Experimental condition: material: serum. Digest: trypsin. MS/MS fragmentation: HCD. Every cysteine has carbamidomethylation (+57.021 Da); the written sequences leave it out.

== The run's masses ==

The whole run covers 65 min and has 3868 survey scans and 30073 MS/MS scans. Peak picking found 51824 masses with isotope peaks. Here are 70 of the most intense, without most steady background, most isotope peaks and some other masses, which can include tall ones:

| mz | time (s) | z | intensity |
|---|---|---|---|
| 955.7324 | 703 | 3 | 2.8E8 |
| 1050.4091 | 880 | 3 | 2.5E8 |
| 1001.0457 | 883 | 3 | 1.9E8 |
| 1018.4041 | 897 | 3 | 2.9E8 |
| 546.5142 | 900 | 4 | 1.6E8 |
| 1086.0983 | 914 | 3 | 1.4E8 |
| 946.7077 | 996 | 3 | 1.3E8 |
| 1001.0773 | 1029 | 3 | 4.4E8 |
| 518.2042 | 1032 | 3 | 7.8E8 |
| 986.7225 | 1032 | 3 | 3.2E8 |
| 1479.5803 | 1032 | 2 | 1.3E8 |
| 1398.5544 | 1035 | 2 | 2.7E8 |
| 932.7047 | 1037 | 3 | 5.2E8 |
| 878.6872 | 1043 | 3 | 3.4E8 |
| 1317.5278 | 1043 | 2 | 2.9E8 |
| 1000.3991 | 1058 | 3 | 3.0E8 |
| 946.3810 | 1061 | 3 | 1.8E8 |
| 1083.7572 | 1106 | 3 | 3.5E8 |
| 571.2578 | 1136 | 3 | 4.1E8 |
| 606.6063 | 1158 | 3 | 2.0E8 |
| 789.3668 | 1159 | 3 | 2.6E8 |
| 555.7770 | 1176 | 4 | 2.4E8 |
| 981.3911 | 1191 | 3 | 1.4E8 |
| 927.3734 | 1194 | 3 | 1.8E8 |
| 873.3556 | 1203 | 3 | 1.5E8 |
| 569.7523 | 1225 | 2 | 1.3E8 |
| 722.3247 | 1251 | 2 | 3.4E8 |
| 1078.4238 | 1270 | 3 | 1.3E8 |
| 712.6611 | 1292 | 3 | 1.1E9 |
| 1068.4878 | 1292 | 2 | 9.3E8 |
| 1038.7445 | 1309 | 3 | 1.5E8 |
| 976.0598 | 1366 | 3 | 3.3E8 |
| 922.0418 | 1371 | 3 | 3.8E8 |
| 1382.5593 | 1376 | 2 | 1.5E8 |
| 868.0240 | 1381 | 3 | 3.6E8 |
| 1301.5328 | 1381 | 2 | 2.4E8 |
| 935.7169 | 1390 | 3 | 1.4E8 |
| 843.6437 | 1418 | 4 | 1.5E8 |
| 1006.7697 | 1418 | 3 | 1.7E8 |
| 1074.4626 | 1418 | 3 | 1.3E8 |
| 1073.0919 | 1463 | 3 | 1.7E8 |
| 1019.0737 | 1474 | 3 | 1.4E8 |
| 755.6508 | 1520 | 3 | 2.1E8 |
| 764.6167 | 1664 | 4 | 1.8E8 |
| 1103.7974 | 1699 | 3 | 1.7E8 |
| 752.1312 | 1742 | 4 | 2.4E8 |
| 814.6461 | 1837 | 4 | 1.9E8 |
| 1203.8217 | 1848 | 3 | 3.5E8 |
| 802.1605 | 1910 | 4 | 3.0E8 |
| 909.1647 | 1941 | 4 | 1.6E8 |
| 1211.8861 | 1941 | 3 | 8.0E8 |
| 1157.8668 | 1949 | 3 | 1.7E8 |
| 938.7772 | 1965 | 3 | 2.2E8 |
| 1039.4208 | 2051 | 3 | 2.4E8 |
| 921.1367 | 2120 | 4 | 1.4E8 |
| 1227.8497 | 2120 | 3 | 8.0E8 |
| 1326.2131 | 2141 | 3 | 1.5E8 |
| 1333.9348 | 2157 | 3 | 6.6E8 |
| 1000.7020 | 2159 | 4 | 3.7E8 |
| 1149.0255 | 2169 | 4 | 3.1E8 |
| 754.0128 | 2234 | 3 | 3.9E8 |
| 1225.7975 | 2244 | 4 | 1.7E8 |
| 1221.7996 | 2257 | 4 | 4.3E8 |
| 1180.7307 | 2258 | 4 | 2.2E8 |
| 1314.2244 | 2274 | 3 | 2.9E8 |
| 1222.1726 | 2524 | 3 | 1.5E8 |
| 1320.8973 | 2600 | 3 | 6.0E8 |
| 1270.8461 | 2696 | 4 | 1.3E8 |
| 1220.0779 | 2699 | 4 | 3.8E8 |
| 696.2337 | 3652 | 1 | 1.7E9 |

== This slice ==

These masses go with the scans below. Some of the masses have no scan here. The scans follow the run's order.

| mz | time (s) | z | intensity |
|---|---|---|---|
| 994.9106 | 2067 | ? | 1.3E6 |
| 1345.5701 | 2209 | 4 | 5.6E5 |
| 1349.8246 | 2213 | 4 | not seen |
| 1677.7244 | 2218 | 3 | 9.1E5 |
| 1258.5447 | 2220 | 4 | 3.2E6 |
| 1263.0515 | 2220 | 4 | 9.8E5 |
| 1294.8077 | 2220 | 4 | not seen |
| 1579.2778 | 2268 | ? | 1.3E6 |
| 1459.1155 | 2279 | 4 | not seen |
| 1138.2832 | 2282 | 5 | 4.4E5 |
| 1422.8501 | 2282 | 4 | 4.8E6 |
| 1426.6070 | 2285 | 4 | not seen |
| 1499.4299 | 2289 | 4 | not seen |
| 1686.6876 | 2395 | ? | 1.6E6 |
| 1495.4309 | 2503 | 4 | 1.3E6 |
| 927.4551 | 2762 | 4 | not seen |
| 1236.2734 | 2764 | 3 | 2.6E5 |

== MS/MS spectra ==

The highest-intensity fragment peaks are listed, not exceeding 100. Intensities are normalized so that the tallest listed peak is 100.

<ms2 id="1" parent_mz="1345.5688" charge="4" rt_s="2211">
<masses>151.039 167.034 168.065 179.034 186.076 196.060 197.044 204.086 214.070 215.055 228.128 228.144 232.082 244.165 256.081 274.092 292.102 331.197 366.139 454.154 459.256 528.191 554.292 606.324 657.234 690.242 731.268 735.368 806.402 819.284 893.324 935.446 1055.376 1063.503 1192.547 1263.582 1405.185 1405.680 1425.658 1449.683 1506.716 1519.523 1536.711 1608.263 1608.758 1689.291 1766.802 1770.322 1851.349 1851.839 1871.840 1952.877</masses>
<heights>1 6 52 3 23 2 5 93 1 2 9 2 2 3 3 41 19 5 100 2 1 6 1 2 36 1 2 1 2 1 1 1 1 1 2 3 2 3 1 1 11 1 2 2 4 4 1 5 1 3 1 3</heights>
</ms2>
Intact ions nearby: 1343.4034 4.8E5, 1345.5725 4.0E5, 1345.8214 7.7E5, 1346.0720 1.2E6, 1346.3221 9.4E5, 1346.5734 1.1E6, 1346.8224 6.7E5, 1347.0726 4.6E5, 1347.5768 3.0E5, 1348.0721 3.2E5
What each peak is: y2 at 244.165; y3 at 331.197; y4 at 459.256; y5 at 606.324; y6 at 735.368; y7 at 806.402; y8 at 935.446; y9 at 1063.503; y10 at 1192.547; y11 at 1263.582; y13 at 1449.683; y14 at 1536.711; y16 at 1766.802; b5 at 554.292; HexNAc-2H2O oxonium at 168.065; HexNAc-H2O oxonium at 186.076; HexNAc oxonium at 204.086; NeuAc-H2O oxonium at 274.092; NeuAc oxonium at 292.102; HexHexNAc oxonium at 366.139; Hex2HexNAc oxonium at 528.191; HexHexNAcNeuAc oxonium at 657.234; Y0 2+ at 1405.185; Y1 2+ at 1506.716; Y2 2+ at 1608.263; Y3 2+ at 1689.291; Y4 2+ at 1770.322; Y5 2+ at 1851.349; Y0 2+ iso1 at 1405.680; Y2 2+ iso1 at 1608.758; Y5 2+ iso1 at 1851.839
What it could be:
1. LPTQN(HexNAc5Hex6NeuAc2)ITFQTESSVAEQEAEFQSPK	0.90

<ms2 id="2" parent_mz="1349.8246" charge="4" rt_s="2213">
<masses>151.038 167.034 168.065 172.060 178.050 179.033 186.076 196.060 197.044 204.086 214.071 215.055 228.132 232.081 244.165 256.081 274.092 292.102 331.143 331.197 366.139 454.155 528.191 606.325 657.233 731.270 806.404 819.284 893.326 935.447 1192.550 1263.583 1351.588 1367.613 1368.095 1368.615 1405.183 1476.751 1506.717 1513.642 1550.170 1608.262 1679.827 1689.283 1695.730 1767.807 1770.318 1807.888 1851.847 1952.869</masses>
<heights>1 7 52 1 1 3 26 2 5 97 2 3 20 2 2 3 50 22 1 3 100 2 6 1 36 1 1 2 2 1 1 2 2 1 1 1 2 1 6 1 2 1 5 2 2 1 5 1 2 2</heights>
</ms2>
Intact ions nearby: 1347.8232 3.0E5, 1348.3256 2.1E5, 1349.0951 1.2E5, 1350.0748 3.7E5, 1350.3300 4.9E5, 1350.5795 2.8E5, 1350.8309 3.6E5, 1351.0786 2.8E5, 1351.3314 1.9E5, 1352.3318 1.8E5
What each peak is: y2 at 244.165; y3 at 331.197; y5 at 606.325; y7 at 806.404; y8 at 935.447; y10 at 1192.550; y11 at 1263.583; HexNAc-2H2O oxonium at 168.065; HexNAc-H2O oxonium at 186.076; HexNAc oxonium at 204.086; NeuAc-H2O oxonium at 274.092; NeuAc oxonium at 292.102; HexHexNAc oxonium at 366.139; Hex2HexNAc oxonium at 528.191; HexHexNAcNeuAc oxonium at 657.233; Y0 2+ at 1405.183; Y1 2+ at 1506.717; Y2 2+ at 1608.262; Y3 2+ at 1689.283; Y4 2+ at 1770.318; int(NI) at 228.132
What it could be:
1. LPTQNITFQTESSVAEQEAEFQSPK plus an N-glycan near 2587 Da; its composition is open	0.90

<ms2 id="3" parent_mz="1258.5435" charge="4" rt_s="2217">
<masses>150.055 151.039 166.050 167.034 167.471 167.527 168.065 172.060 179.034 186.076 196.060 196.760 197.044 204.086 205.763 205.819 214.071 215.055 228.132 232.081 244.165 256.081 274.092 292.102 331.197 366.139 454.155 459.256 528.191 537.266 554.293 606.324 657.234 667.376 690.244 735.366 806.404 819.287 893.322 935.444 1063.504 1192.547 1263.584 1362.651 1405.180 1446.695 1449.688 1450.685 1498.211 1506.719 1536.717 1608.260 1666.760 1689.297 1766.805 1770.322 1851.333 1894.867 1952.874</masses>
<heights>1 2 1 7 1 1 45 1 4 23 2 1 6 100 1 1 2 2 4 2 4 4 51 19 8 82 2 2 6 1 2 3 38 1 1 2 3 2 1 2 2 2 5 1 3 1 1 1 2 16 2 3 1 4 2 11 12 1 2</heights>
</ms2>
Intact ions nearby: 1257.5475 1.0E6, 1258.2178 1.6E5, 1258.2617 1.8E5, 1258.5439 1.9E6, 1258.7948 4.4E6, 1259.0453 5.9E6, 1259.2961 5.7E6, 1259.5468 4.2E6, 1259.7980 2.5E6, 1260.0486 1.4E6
What each peak is: y2 at 244.165; y3 at 331.197; y4 at 459.256; y5 at 606.324; y6 at 735.366; y7 at 806.404; y8 at 935.444; y9 at 1063.504; y10 at 1192.547; y11 at 1263.584; y12 at 1362.651; y13 at 1449.688; y14 at 1536.717; y16 at 1766.805; y17 at 1894.867; b5 at 554.293; b6 at 667.376; b5-NH3 at 537.266; HexNAc-2H2O oxonium at 168.065; HexNAc-H2O oxonium at 186.076; HexNAc oxonium at 204.086; NeuAc-H2O oxonium at 274.092; NeuAc oxonium at 292.102; HexHexNAc oxonium at 366.139; Hex2HexNAc oxonium at 528.191; HexHexNAcNeuAc oxonium at 657.234; Y0 2+ at 1405.180; Y1 2+ at 1506.719; Y2 2+ at 1608.260; Y3 2+ at 1689.297; Y4 2+ at 1770.322; Y5 2+ at 1851.333; int(NI) at 228.132; y13 iso1 at 1450.685
What it could be:
1. LPTQNITFQTESSVAEQEAEFQSPK carrying about 2222 Da of N-glycan of unsettled composition	0.90

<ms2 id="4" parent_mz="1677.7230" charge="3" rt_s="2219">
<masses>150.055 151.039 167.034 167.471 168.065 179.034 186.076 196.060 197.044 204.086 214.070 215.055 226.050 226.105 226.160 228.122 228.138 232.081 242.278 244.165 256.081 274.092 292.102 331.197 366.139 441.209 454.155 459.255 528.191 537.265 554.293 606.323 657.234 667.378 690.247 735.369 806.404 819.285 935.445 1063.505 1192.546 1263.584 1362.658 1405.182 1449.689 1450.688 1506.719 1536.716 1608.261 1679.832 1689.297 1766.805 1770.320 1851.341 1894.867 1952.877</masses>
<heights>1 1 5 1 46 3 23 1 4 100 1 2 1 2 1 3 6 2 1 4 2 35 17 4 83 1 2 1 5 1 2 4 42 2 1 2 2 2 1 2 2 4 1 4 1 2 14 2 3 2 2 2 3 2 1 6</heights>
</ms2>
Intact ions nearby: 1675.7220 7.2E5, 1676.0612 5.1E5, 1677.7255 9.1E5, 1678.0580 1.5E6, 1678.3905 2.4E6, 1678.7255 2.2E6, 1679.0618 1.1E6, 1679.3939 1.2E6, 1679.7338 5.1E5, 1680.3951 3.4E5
What each peak is: y2 at 244.165; y3 at 331.197; y4 at 459.255; y5 at 606.323; y6 at 735.369; y7 at 806.404; y8 at 935.445; y9 at 1063.505; y10 at 1192.546; y11 at 1263.584; y12 at 1362.658; y13 at 1449.689; y14 at 1536.716; y16 at 1766.805; y17 at 1894.867; b5 at 554.293; b6 at 667.378; b5-NH3 at 537.265; HexNAc-2H2O oxonium at 168.065; HexNAc-H2O oxonium at 186.076; HexNAc oxonium at 204.086; NeuAc-H2O oxonium at 274.092; NeuAc oxonium at 292.102; HexHexNAc oxonium at 366.139; Hex2HexNAc oxonium at 528.191; HexHexNAcNeuAc oxonium at 657.234; Y0 2+ at 1405.182; Y1 2+ at 1506.719; Y2 2+ at 1608.261; Y3 2+ at 1689.297; Y4 2+ at 1770.320; Y5 2+ at 1851.341; int(PTQN) at 441.209; y13 iso1 at 1450.688
What it could be:
1. LPTQNITFQTESSVAEQEAEFQSPK carrying about 2222 Da of N-glycan of unsettled composition	0.90

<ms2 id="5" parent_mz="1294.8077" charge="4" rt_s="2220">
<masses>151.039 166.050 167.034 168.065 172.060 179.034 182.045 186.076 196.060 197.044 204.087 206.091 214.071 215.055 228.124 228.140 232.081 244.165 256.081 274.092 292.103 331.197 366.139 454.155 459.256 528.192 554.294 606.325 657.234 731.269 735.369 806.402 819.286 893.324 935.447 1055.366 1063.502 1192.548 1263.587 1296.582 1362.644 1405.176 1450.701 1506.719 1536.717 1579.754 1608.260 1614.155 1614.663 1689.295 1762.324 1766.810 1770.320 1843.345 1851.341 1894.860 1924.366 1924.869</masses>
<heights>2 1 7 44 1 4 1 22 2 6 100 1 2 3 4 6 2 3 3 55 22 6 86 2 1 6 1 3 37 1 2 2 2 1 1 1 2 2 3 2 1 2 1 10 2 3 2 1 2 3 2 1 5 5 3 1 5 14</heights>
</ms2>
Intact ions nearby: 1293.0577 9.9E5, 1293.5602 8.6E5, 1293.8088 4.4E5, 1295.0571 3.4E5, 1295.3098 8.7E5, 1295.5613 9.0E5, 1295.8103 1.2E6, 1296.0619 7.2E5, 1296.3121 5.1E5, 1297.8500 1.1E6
What each peak is: y2 at 244.165; y3 at 331.197; y4 at 459.256; y5 at 606.325; y6 at 735.369; y7 at 806.402; y8 at 935.447; y9 at 1063.502; y10 at 1192.548; y11 at 1263.587; y12 at 1362.644; y14 at 1536.717; y16 at 1766.810; y17 at 1894.860; b5 at 554.294; HexNAc-2H2O oxonium at 168.065; HexNAc-H2O oxonium at 186.076; HexNAc oxonium at 204.087; NeuAc-H2O oxonium at 274.092; NeuAc oxonium at 292.103; HexHexNAc oxonium at 366.139; Hex2HexNAc oxonium at 528.192; HexHexNAcNeuAc oxonium at 657.234; Y0 2+ at 1405.176; Y1 2+ at 1506.719; Y2 2+ at 1608.260; Y3 2+ at 1689.295; Y4 2+ at 1770.320; Y5 2+ at 1851.341
What it could be:
1. LPTQNITFQTESSVAEQEAEFQSPK with an N-glycan of about 2367 Da, composition not settled	0.90

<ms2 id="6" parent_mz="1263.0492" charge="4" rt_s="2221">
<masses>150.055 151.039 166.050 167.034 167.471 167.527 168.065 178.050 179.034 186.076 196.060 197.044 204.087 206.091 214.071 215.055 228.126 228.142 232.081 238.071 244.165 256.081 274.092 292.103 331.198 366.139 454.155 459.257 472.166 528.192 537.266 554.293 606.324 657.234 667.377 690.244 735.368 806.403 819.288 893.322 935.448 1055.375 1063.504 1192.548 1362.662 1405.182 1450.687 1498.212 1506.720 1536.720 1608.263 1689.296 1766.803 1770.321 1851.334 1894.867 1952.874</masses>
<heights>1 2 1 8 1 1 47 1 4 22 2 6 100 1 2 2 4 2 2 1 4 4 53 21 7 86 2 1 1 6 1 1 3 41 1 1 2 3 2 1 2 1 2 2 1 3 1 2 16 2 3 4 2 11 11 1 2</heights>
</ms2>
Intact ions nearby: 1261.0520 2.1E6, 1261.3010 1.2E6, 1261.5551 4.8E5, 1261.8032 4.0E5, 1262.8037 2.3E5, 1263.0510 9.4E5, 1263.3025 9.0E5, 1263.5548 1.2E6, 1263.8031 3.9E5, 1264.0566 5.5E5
What each peak is: y2 at 244.165; y3 at 331.198; y4 at 459.257; y5 at 606.324; y6 at 735.368; y7 at 806.403; y8 at 935.448; y9 at 1063.504; y10 at 1192.548; y12 at 1362.662; y14 at 1536.720; y16 at 1766.803; y17 at 1894.867; b5 at 554.293; b6 at 667.377; b5-NH3 at 537.266; HexNAc-2H2O oxonium at 168.065; HexNAc-H2O oxonium at 186.076; HexNAc oxonium at 204.087; NeuAc-H2O oxonium at 274.092; NeuAc oxonium at 292.103; HexHexNAc oxonium at 366.139; Hex2HexNAc oxonium at 528.192; HexHexNAcNeuAc oxonium at 657.234; Y0 2+ at 1405.182; Y1 2+ at 1506.720; Y2 2+ at 1608.263; Y3 2+ at 1689.296; Y4 2+ at 1770.321; Y5 2+ at 1851.334
What it could be:
1. LPTQN(HexNAc4Hex7NeuAc1)ITFQTESSVAEQEAEFQSPK with an M+2 precursor	0.90

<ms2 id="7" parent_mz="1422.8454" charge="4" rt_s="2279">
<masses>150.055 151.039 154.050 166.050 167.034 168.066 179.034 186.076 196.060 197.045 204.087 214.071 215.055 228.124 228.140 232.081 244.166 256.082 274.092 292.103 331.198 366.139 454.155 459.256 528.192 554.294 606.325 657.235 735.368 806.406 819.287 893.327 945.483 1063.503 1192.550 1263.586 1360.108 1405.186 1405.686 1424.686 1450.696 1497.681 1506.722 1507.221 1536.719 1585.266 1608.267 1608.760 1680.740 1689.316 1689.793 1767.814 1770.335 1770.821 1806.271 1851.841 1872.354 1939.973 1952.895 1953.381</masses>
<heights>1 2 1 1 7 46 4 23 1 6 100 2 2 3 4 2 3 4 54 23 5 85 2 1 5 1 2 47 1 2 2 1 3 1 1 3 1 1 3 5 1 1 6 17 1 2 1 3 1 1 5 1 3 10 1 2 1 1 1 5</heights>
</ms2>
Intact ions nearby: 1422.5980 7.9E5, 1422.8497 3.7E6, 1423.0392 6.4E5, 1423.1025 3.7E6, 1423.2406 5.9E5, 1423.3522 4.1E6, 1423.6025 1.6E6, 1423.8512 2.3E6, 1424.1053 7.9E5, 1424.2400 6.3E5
What each peak is: y2 at 244.166; y3 at 331.198; y4 at 459.256; y5 at 606.325; y6 at 735.368; y7 at 806.406; y9 at 1063.503; y10 at 1192.550; y11 at 1263.586; y14 at 1536.719; b5 at 554.294; HexNAc-2H2O oxonium at 168.066; HexNAc-H2O oxonium at 186.076; HexNAc oxonium at 204.087; NeuAc-H2O oxonium at 274.092; NeuAc oxonium at 292.103; HexHexNAc oxonium at 366.139; Hex2HexNAc oxonium at 528.192; HexHexNAcNeuAc oxonium at 657.235; Y0 2+ at 1405.186; Y1 2+ at 1506.722; Y2 2+ at 1608.267; Y0 2+ iso1 at 1405.686; Y1 2+ iso1 at 1507.221; Y2 2+ iso1 at 1608.760
What it could be:
1. LPTQNITFQTESSVAEQEAEFQSPK plus an N-glycan near 2879 Da; its composition is open	0.90

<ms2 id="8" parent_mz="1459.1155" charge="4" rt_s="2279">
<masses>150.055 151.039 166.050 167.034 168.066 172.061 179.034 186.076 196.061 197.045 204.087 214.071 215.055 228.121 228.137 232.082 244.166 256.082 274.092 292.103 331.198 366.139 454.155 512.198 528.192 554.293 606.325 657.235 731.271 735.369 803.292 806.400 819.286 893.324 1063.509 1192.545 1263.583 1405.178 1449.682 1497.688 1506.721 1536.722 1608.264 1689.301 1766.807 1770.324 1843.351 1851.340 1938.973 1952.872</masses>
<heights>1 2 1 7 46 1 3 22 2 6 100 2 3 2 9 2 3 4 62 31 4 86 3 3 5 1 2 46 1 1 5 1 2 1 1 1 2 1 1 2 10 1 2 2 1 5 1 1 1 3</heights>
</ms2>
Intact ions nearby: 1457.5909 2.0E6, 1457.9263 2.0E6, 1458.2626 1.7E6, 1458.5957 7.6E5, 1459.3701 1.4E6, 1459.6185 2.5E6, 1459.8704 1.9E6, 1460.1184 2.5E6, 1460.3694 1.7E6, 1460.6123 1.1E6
What each peak is: y2 at 244.166; y3 at 331.198; y5 at 606.325; y6 at 735.369; y7 at 806.400; y9 at 1063.509; y10 at 1192.545; y11 at 1263.583; y13 at 1449.682; y14 at 1536.722; y16 at 1766.807; b5 at 554.293; HexNAc-2H2O oxonium at 168.066; HexNAc-H2O oxonium at 186.076; HexNAc oxonium at 204.087; NeuAc-H2O oxonium at 274.092; NeuAc oxonium at 292.103; HexHexNAc oxonium at 366.139; HexHexNAcFuc oxonium at 512.198; Hex2HexNAc oxonium at 528.192; HexHexNAcNeuAc oxonium at 657.235; Y0 2+ at 1405.178; Y1 2+ at 1506.721; Y2 2+ at 1608.264; Y3 2+ at 1689.301; Y4 2+ at 1770.324; Y5 2+ at 1851.340
What it could be:
1. LPTQNITFQTESSVAEQEAEFQSPK, glycosylated (about 3024 Da of glycan, composition uncertain)	0.90

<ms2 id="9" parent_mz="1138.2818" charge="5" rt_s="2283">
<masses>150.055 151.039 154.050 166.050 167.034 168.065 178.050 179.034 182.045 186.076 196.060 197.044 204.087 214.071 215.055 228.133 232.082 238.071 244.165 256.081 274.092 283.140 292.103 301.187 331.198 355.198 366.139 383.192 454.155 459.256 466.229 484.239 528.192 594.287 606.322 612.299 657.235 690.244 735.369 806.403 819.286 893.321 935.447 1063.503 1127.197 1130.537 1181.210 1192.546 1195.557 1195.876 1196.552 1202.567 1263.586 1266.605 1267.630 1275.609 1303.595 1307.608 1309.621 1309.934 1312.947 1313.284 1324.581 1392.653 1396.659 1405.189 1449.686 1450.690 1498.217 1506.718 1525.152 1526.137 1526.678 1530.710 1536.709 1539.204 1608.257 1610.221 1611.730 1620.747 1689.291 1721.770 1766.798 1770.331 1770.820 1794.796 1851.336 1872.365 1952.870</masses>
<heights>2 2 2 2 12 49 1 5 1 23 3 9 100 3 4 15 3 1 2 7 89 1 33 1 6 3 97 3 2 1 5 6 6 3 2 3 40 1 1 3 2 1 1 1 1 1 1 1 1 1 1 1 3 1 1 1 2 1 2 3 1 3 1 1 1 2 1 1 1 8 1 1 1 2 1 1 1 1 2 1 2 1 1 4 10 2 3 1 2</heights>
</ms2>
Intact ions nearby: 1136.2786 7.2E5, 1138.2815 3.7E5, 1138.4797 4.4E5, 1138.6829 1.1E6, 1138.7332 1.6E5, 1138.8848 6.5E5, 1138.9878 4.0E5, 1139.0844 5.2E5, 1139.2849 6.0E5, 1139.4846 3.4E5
What each peak is: y2 at 244.165; y3 at 331.198; y4 at 459.256; y5 at 606.322; y6 at 735.369; y7 at 806.403; y8 at 935.447; y9 at 1063.503; y10 at 1192.546; y11 at 1263.586; y13 at 1449.686; y14 at 1536.709; y16 at 1766.798; HexNAc-2H2O oxonium at 168.065; HexNAc-H2O oxonium at 186.076; HexNAc oxonium at 204.087; NeuAc-H2O oxonium at 274.092; NeuAc oxonium at 292.103; HexHexNAc oxonium at 366.139; Hex2HexNAc oxonium at 528.192; HexHexNAcNeuAc oxonium at 657.235; Y0 2+ at 1405.189; Y1 2+ at 1506.718; Y2 2+ at 1608.257; Y3 2+ at 1689.291; Y5 2+ at 1851.336; int(NI) at 228.133; y13 iso1 at 1450.690
What it could be:
1. LPTQNITFQTESSVAEQEAEFQSPK plus an N-glycan near 2878 Da; its composition is open	0.90

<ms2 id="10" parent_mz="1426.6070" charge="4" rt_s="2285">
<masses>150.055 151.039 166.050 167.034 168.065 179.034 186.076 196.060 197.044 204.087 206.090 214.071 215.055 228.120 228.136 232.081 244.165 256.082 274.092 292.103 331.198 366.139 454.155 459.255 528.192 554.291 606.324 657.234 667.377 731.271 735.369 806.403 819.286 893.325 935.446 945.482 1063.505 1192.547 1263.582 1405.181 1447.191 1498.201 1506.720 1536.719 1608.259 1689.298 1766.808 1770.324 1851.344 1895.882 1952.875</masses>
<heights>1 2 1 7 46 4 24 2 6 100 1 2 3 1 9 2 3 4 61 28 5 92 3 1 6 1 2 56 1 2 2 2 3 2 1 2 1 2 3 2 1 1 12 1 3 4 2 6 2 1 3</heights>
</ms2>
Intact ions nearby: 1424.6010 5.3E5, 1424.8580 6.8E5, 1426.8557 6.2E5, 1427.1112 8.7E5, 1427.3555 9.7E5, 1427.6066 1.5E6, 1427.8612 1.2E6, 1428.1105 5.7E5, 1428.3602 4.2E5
What each peak is: y2 at 244.165; y3 at 331.198; y4 at 459.255; y5 at 606.324; y6 at 735.369; y7 at 806.403; y8 at 935.446; y9 at 1063.505; y10 at 1192.547; y11 at 1263.582; y14 at 1536.719; y16 at 1766.808; b5 at 554.291; b6 at 667.377; HexNAc-2H2O oxonium at 168.065; HexNAc-H2O oxonium at 186.076; HexNAc oxonium at 204.087; NeuAc-H2O oxonium at 274.092; NeuAc oxonium at 292.103; HexHexNAc oxonium at 366.139; Hex2HexNAc oxonium at 528.192; HexHexNAcNeuAc oxonium at 657.234; Y0 2+ at 1405.181; Y1 2+ at 1506.720; Y2 2+ at 1608.259; Y3 2+ at 1689.298; Y4 2+ at 1770.324; Y5 2+ at 1851.344; int(NI) at 228.136
What it could be:
1. LPTQNITFQTESSVAEQEAEFQSPK plus an N-glycan near 2894 Da; its composition is open	0.90

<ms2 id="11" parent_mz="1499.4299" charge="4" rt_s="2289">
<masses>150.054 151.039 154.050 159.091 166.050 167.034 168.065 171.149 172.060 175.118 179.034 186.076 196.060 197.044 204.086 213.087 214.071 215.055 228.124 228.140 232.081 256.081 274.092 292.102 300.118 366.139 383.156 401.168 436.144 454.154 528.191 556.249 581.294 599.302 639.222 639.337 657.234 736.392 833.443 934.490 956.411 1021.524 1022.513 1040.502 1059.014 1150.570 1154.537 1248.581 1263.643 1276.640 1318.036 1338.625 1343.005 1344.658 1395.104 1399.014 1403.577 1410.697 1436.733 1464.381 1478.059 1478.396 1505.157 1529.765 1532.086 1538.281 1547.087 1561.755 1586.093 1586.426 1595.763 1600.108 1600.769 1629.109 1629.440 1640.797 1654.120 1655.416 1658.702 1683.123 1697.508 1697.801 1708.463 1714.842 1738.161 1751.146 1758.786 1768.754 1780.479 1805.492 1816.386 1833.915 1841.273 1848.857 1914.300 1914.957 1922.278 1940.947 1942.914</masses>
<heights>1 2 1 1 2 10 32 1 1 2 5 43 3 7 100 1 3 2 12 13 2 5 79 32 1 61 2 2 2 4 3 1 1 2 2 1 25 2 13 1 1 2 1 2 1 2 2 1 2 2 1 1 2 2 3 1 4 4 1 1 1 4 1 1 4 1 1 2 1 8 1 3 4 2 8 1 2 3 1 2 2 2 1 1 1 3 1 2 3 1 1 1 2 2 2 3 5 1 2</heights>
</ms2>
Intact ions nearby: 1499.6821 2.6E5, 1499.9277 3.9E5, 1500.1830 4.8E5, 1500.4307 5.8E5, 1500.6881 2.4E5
What each peak is: no assignments
What it could be: none found

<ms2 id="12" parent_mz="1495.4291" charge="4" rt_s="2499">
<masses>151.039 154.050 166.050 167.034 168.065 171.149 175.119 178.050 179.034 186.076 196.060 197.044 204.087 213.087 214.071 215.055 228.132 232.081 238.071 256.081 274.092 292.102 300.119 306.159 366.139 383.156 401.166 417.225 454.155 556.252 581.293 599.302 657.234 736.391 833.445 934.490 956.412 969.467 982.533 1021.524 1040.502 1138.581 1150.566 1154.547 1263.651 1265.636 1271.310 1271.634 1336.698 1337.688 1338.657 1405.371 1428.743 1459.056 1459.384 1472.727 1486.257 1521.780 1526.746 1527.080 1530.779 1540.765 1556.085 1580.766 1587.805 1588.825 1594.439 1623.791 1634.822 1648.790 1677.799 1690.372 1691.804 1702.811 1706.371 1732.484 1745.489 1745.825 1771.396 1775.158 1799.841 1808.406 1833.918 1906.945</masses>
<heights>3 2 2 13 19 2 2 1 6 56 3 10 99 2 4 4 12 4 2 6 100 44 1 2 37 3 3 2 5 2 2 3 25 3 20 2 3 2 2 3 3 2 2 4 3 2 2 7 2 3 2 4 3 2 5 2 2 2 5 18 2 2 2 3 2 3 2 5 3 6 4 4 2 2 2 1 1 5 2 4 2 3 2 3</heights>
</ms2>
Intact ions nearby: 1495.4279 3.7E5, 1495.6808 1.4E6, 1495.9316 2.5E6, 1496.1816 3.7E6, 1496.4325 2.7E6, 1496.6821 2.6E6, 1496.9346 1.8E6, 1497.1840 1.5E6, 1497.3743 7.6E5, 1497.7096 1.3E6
What each peak is: no assignments
What it could be: unassigned

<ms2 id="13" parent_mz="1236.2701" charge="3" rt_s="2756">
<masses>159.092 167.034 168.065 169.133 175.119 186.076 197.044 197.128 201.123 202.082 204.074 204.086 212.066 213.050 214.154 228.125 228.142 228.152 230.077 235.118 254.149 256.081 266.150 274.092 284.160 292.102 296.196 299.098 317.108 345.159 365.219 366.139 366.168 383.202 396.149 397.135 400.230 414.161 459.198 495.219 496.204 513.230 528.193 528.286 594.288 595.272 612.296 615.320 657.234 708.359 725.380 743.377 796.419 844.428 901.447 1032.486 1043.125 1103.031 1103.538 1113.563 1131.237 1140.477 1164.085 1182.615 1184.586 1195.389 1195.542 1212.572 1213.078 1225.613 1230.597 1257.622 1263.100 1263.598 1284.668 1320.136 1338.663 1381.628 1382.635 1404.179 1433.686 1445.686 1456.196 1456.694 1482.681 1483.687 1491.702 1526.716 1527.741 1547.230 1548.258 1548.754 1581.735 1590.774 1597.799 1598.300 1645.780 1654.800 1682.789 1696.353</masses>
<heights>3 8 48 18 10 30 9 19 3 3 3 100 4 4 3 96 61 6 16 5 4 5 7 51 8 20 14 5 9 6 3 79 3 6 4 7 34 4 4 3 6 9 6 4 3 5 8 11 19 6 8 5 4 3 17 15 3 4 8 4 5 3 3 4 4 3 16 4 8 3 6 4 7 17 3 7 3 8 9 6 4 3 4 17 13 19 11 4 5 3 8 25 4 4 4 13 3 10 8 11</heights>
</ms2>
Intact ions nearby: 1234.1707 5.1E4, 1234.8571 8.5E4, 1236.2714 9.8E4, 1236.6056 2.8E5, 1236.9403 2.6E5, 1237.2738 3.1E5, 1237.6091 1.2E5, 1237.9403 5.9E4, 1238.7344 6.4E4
What each peak is: y1 at 175.119; y3 at 400.230; y4 at 528.286; y5 at 615.320; y6 at 743.377; y7 at 844.428; y8 at 901.447; y9 at 1032.486; y10 at 1195.542; y11 at 1381.628; y12 at 1482.681; y13 at 1581.735; y14 at 1682.789; y21 2+ at 1212.572; y22 2+ at 1263.100; y25 2+ at 1456.196; y26 2+ at 1491.702; y27 2+ at 1548.258; y28 2+ at 1597.799; b2 at 230.077; b3 at 317.108; b4 at 414.161; b5 at 513.230; b6 at 612.296; b7 at 725.380; b8 at 796.419; b11 at 1182.615; y3-NH3 at 383.202; b2-H2O at 212.066; b2-NH3 at 213.050; b3-H2O at 299.098; b4-H2O at 396.149; b4-NH3 at 397.135; b5-H2O at 495.219; b5-NH3 at 496.204; b6-H2O at 594.288; b6-NH3 at 595.272; b7-NH3 at 708.359; b30-NH3 2+ at 1645.780; a2 at 202.082; precursor-NH3 3+ at 1230.597; int(SPV-H2O) at 266.150; int(SPV) at 284.160; int(PVV) at 296.196; int(LAC) at 345.159; int(TGYH) at 459.198; imm(W) at 159.092; y21 2+ iso1 at 1213.078; y22 2+ iso1 at 1263.598; y11 iso1 at 1382.635; y12 iso1 at 1483.687; y27 2+ iso1 at 1548.754; y28 2+ iso1 at 1598.300
What it could be:
1. DNSPVVLACLITGYHPTSVTVTWYMGTQSQPQR	0.99

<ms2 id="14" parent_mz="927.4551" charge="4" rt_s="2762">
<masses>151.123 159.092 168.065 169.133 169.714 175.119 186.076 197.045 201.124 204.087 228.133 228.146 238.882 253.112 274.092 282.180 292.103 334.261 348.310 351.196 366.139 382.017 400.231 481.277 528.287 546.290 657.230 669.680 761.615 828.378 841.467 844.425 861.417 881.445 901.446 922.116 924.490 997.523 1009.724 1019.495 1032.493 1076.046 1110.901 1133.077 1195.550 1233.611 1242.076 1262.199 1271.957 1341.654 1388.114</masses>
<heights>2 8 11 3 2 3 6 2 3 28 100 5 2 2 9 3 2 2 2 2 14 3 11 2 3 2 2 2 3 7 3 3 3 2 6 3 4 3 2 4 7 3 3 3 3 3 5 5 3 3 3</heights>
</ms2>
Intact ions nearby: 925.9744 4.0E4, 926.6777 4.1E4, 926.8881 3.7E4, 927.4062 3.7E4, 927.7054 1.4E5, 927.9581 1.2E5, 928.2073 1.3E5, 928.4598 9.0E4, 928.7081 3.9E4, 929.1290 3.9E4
The same neutral mass as scan 13, at another charge and at about the same time. Recurring here: scan 13's y1, y3, y4, y7, y8, y9 and y10.
What each peak is: y1 at 175.119; y3 at 400.231; y4 at 528.287; y7 at 844.425; y8 at 901.446; y9 at 1032.493; y10 at 1195.550; imm(W) at 159.092
What it could be:
1. DNSPVVLACLITGYHPTSVTVTWYMGTQSQPQR	0.60

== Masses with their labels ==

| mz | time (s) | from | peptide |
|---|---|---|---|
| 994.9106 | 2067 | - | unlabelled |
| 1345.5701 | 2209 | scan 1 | LPTQN(HexNAc5Hex6NeuAc2)ITFQTESSVAEQEAEFQSPK |
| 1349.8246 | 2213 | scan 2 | LPTQNITFQTESSVAEQEAEFQSPK, glycosylated (about 2587 Da of glycan, composition uncertain) |
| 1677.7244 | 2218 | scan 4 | LPTQNITFQTESSVAEQEAEFQSPK with an N-glycan of about 2222 Da, composition not settled |
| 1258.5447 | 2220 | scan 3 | LPTQNITFQTESSVAEQEAEFQSPK with an N-glycan of about 2222 Da, composition not settled |
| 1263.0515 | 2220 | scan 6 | LPTQN(HexNAc4Hex7NeuAc1)ITFQTESSVAEQEAEFQSPK with an M+2 precursor |
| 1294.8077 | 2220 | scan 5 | LPTQNITFQTESSVAEQEAEFQSPK with an N-glycan of about 2367 Da, composition not settled |
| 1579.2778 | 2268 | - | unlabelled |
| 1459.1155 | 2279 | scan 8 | LPTQNITFQTESSVAEQEAEFQSPK, glycosylated (about 3024 Da of glycan, composition uncertain) |
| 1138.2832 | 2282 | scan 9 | LPTQNITFQTESSVAEQEAEFQSPK plus an N-glycan near 2878 Da; its composition is open |
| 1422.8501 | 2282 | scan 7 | LPTQNITFQTESSVAEQEAEFQSPK plus an N-glycan near 2879 Da; its composition is open |
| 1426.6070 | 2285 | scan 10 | LPTQNITFQTESSVAEQEAEFQSPK carrying about 2894 Da of N-glycan of unsettled composition |
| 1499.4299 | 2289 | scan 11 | unlabelled |
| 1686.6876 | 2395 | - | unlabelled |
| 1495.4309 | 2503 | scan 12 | unlabelled |
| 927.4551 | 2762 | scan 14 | DNSPVVLACLITGYHPTSVTVTWYMGTQSQPQR (uncertain) |
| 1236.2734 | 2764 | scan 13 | DNSPVVLACLITGYHPTSVTVTWYMGTQSQPQR |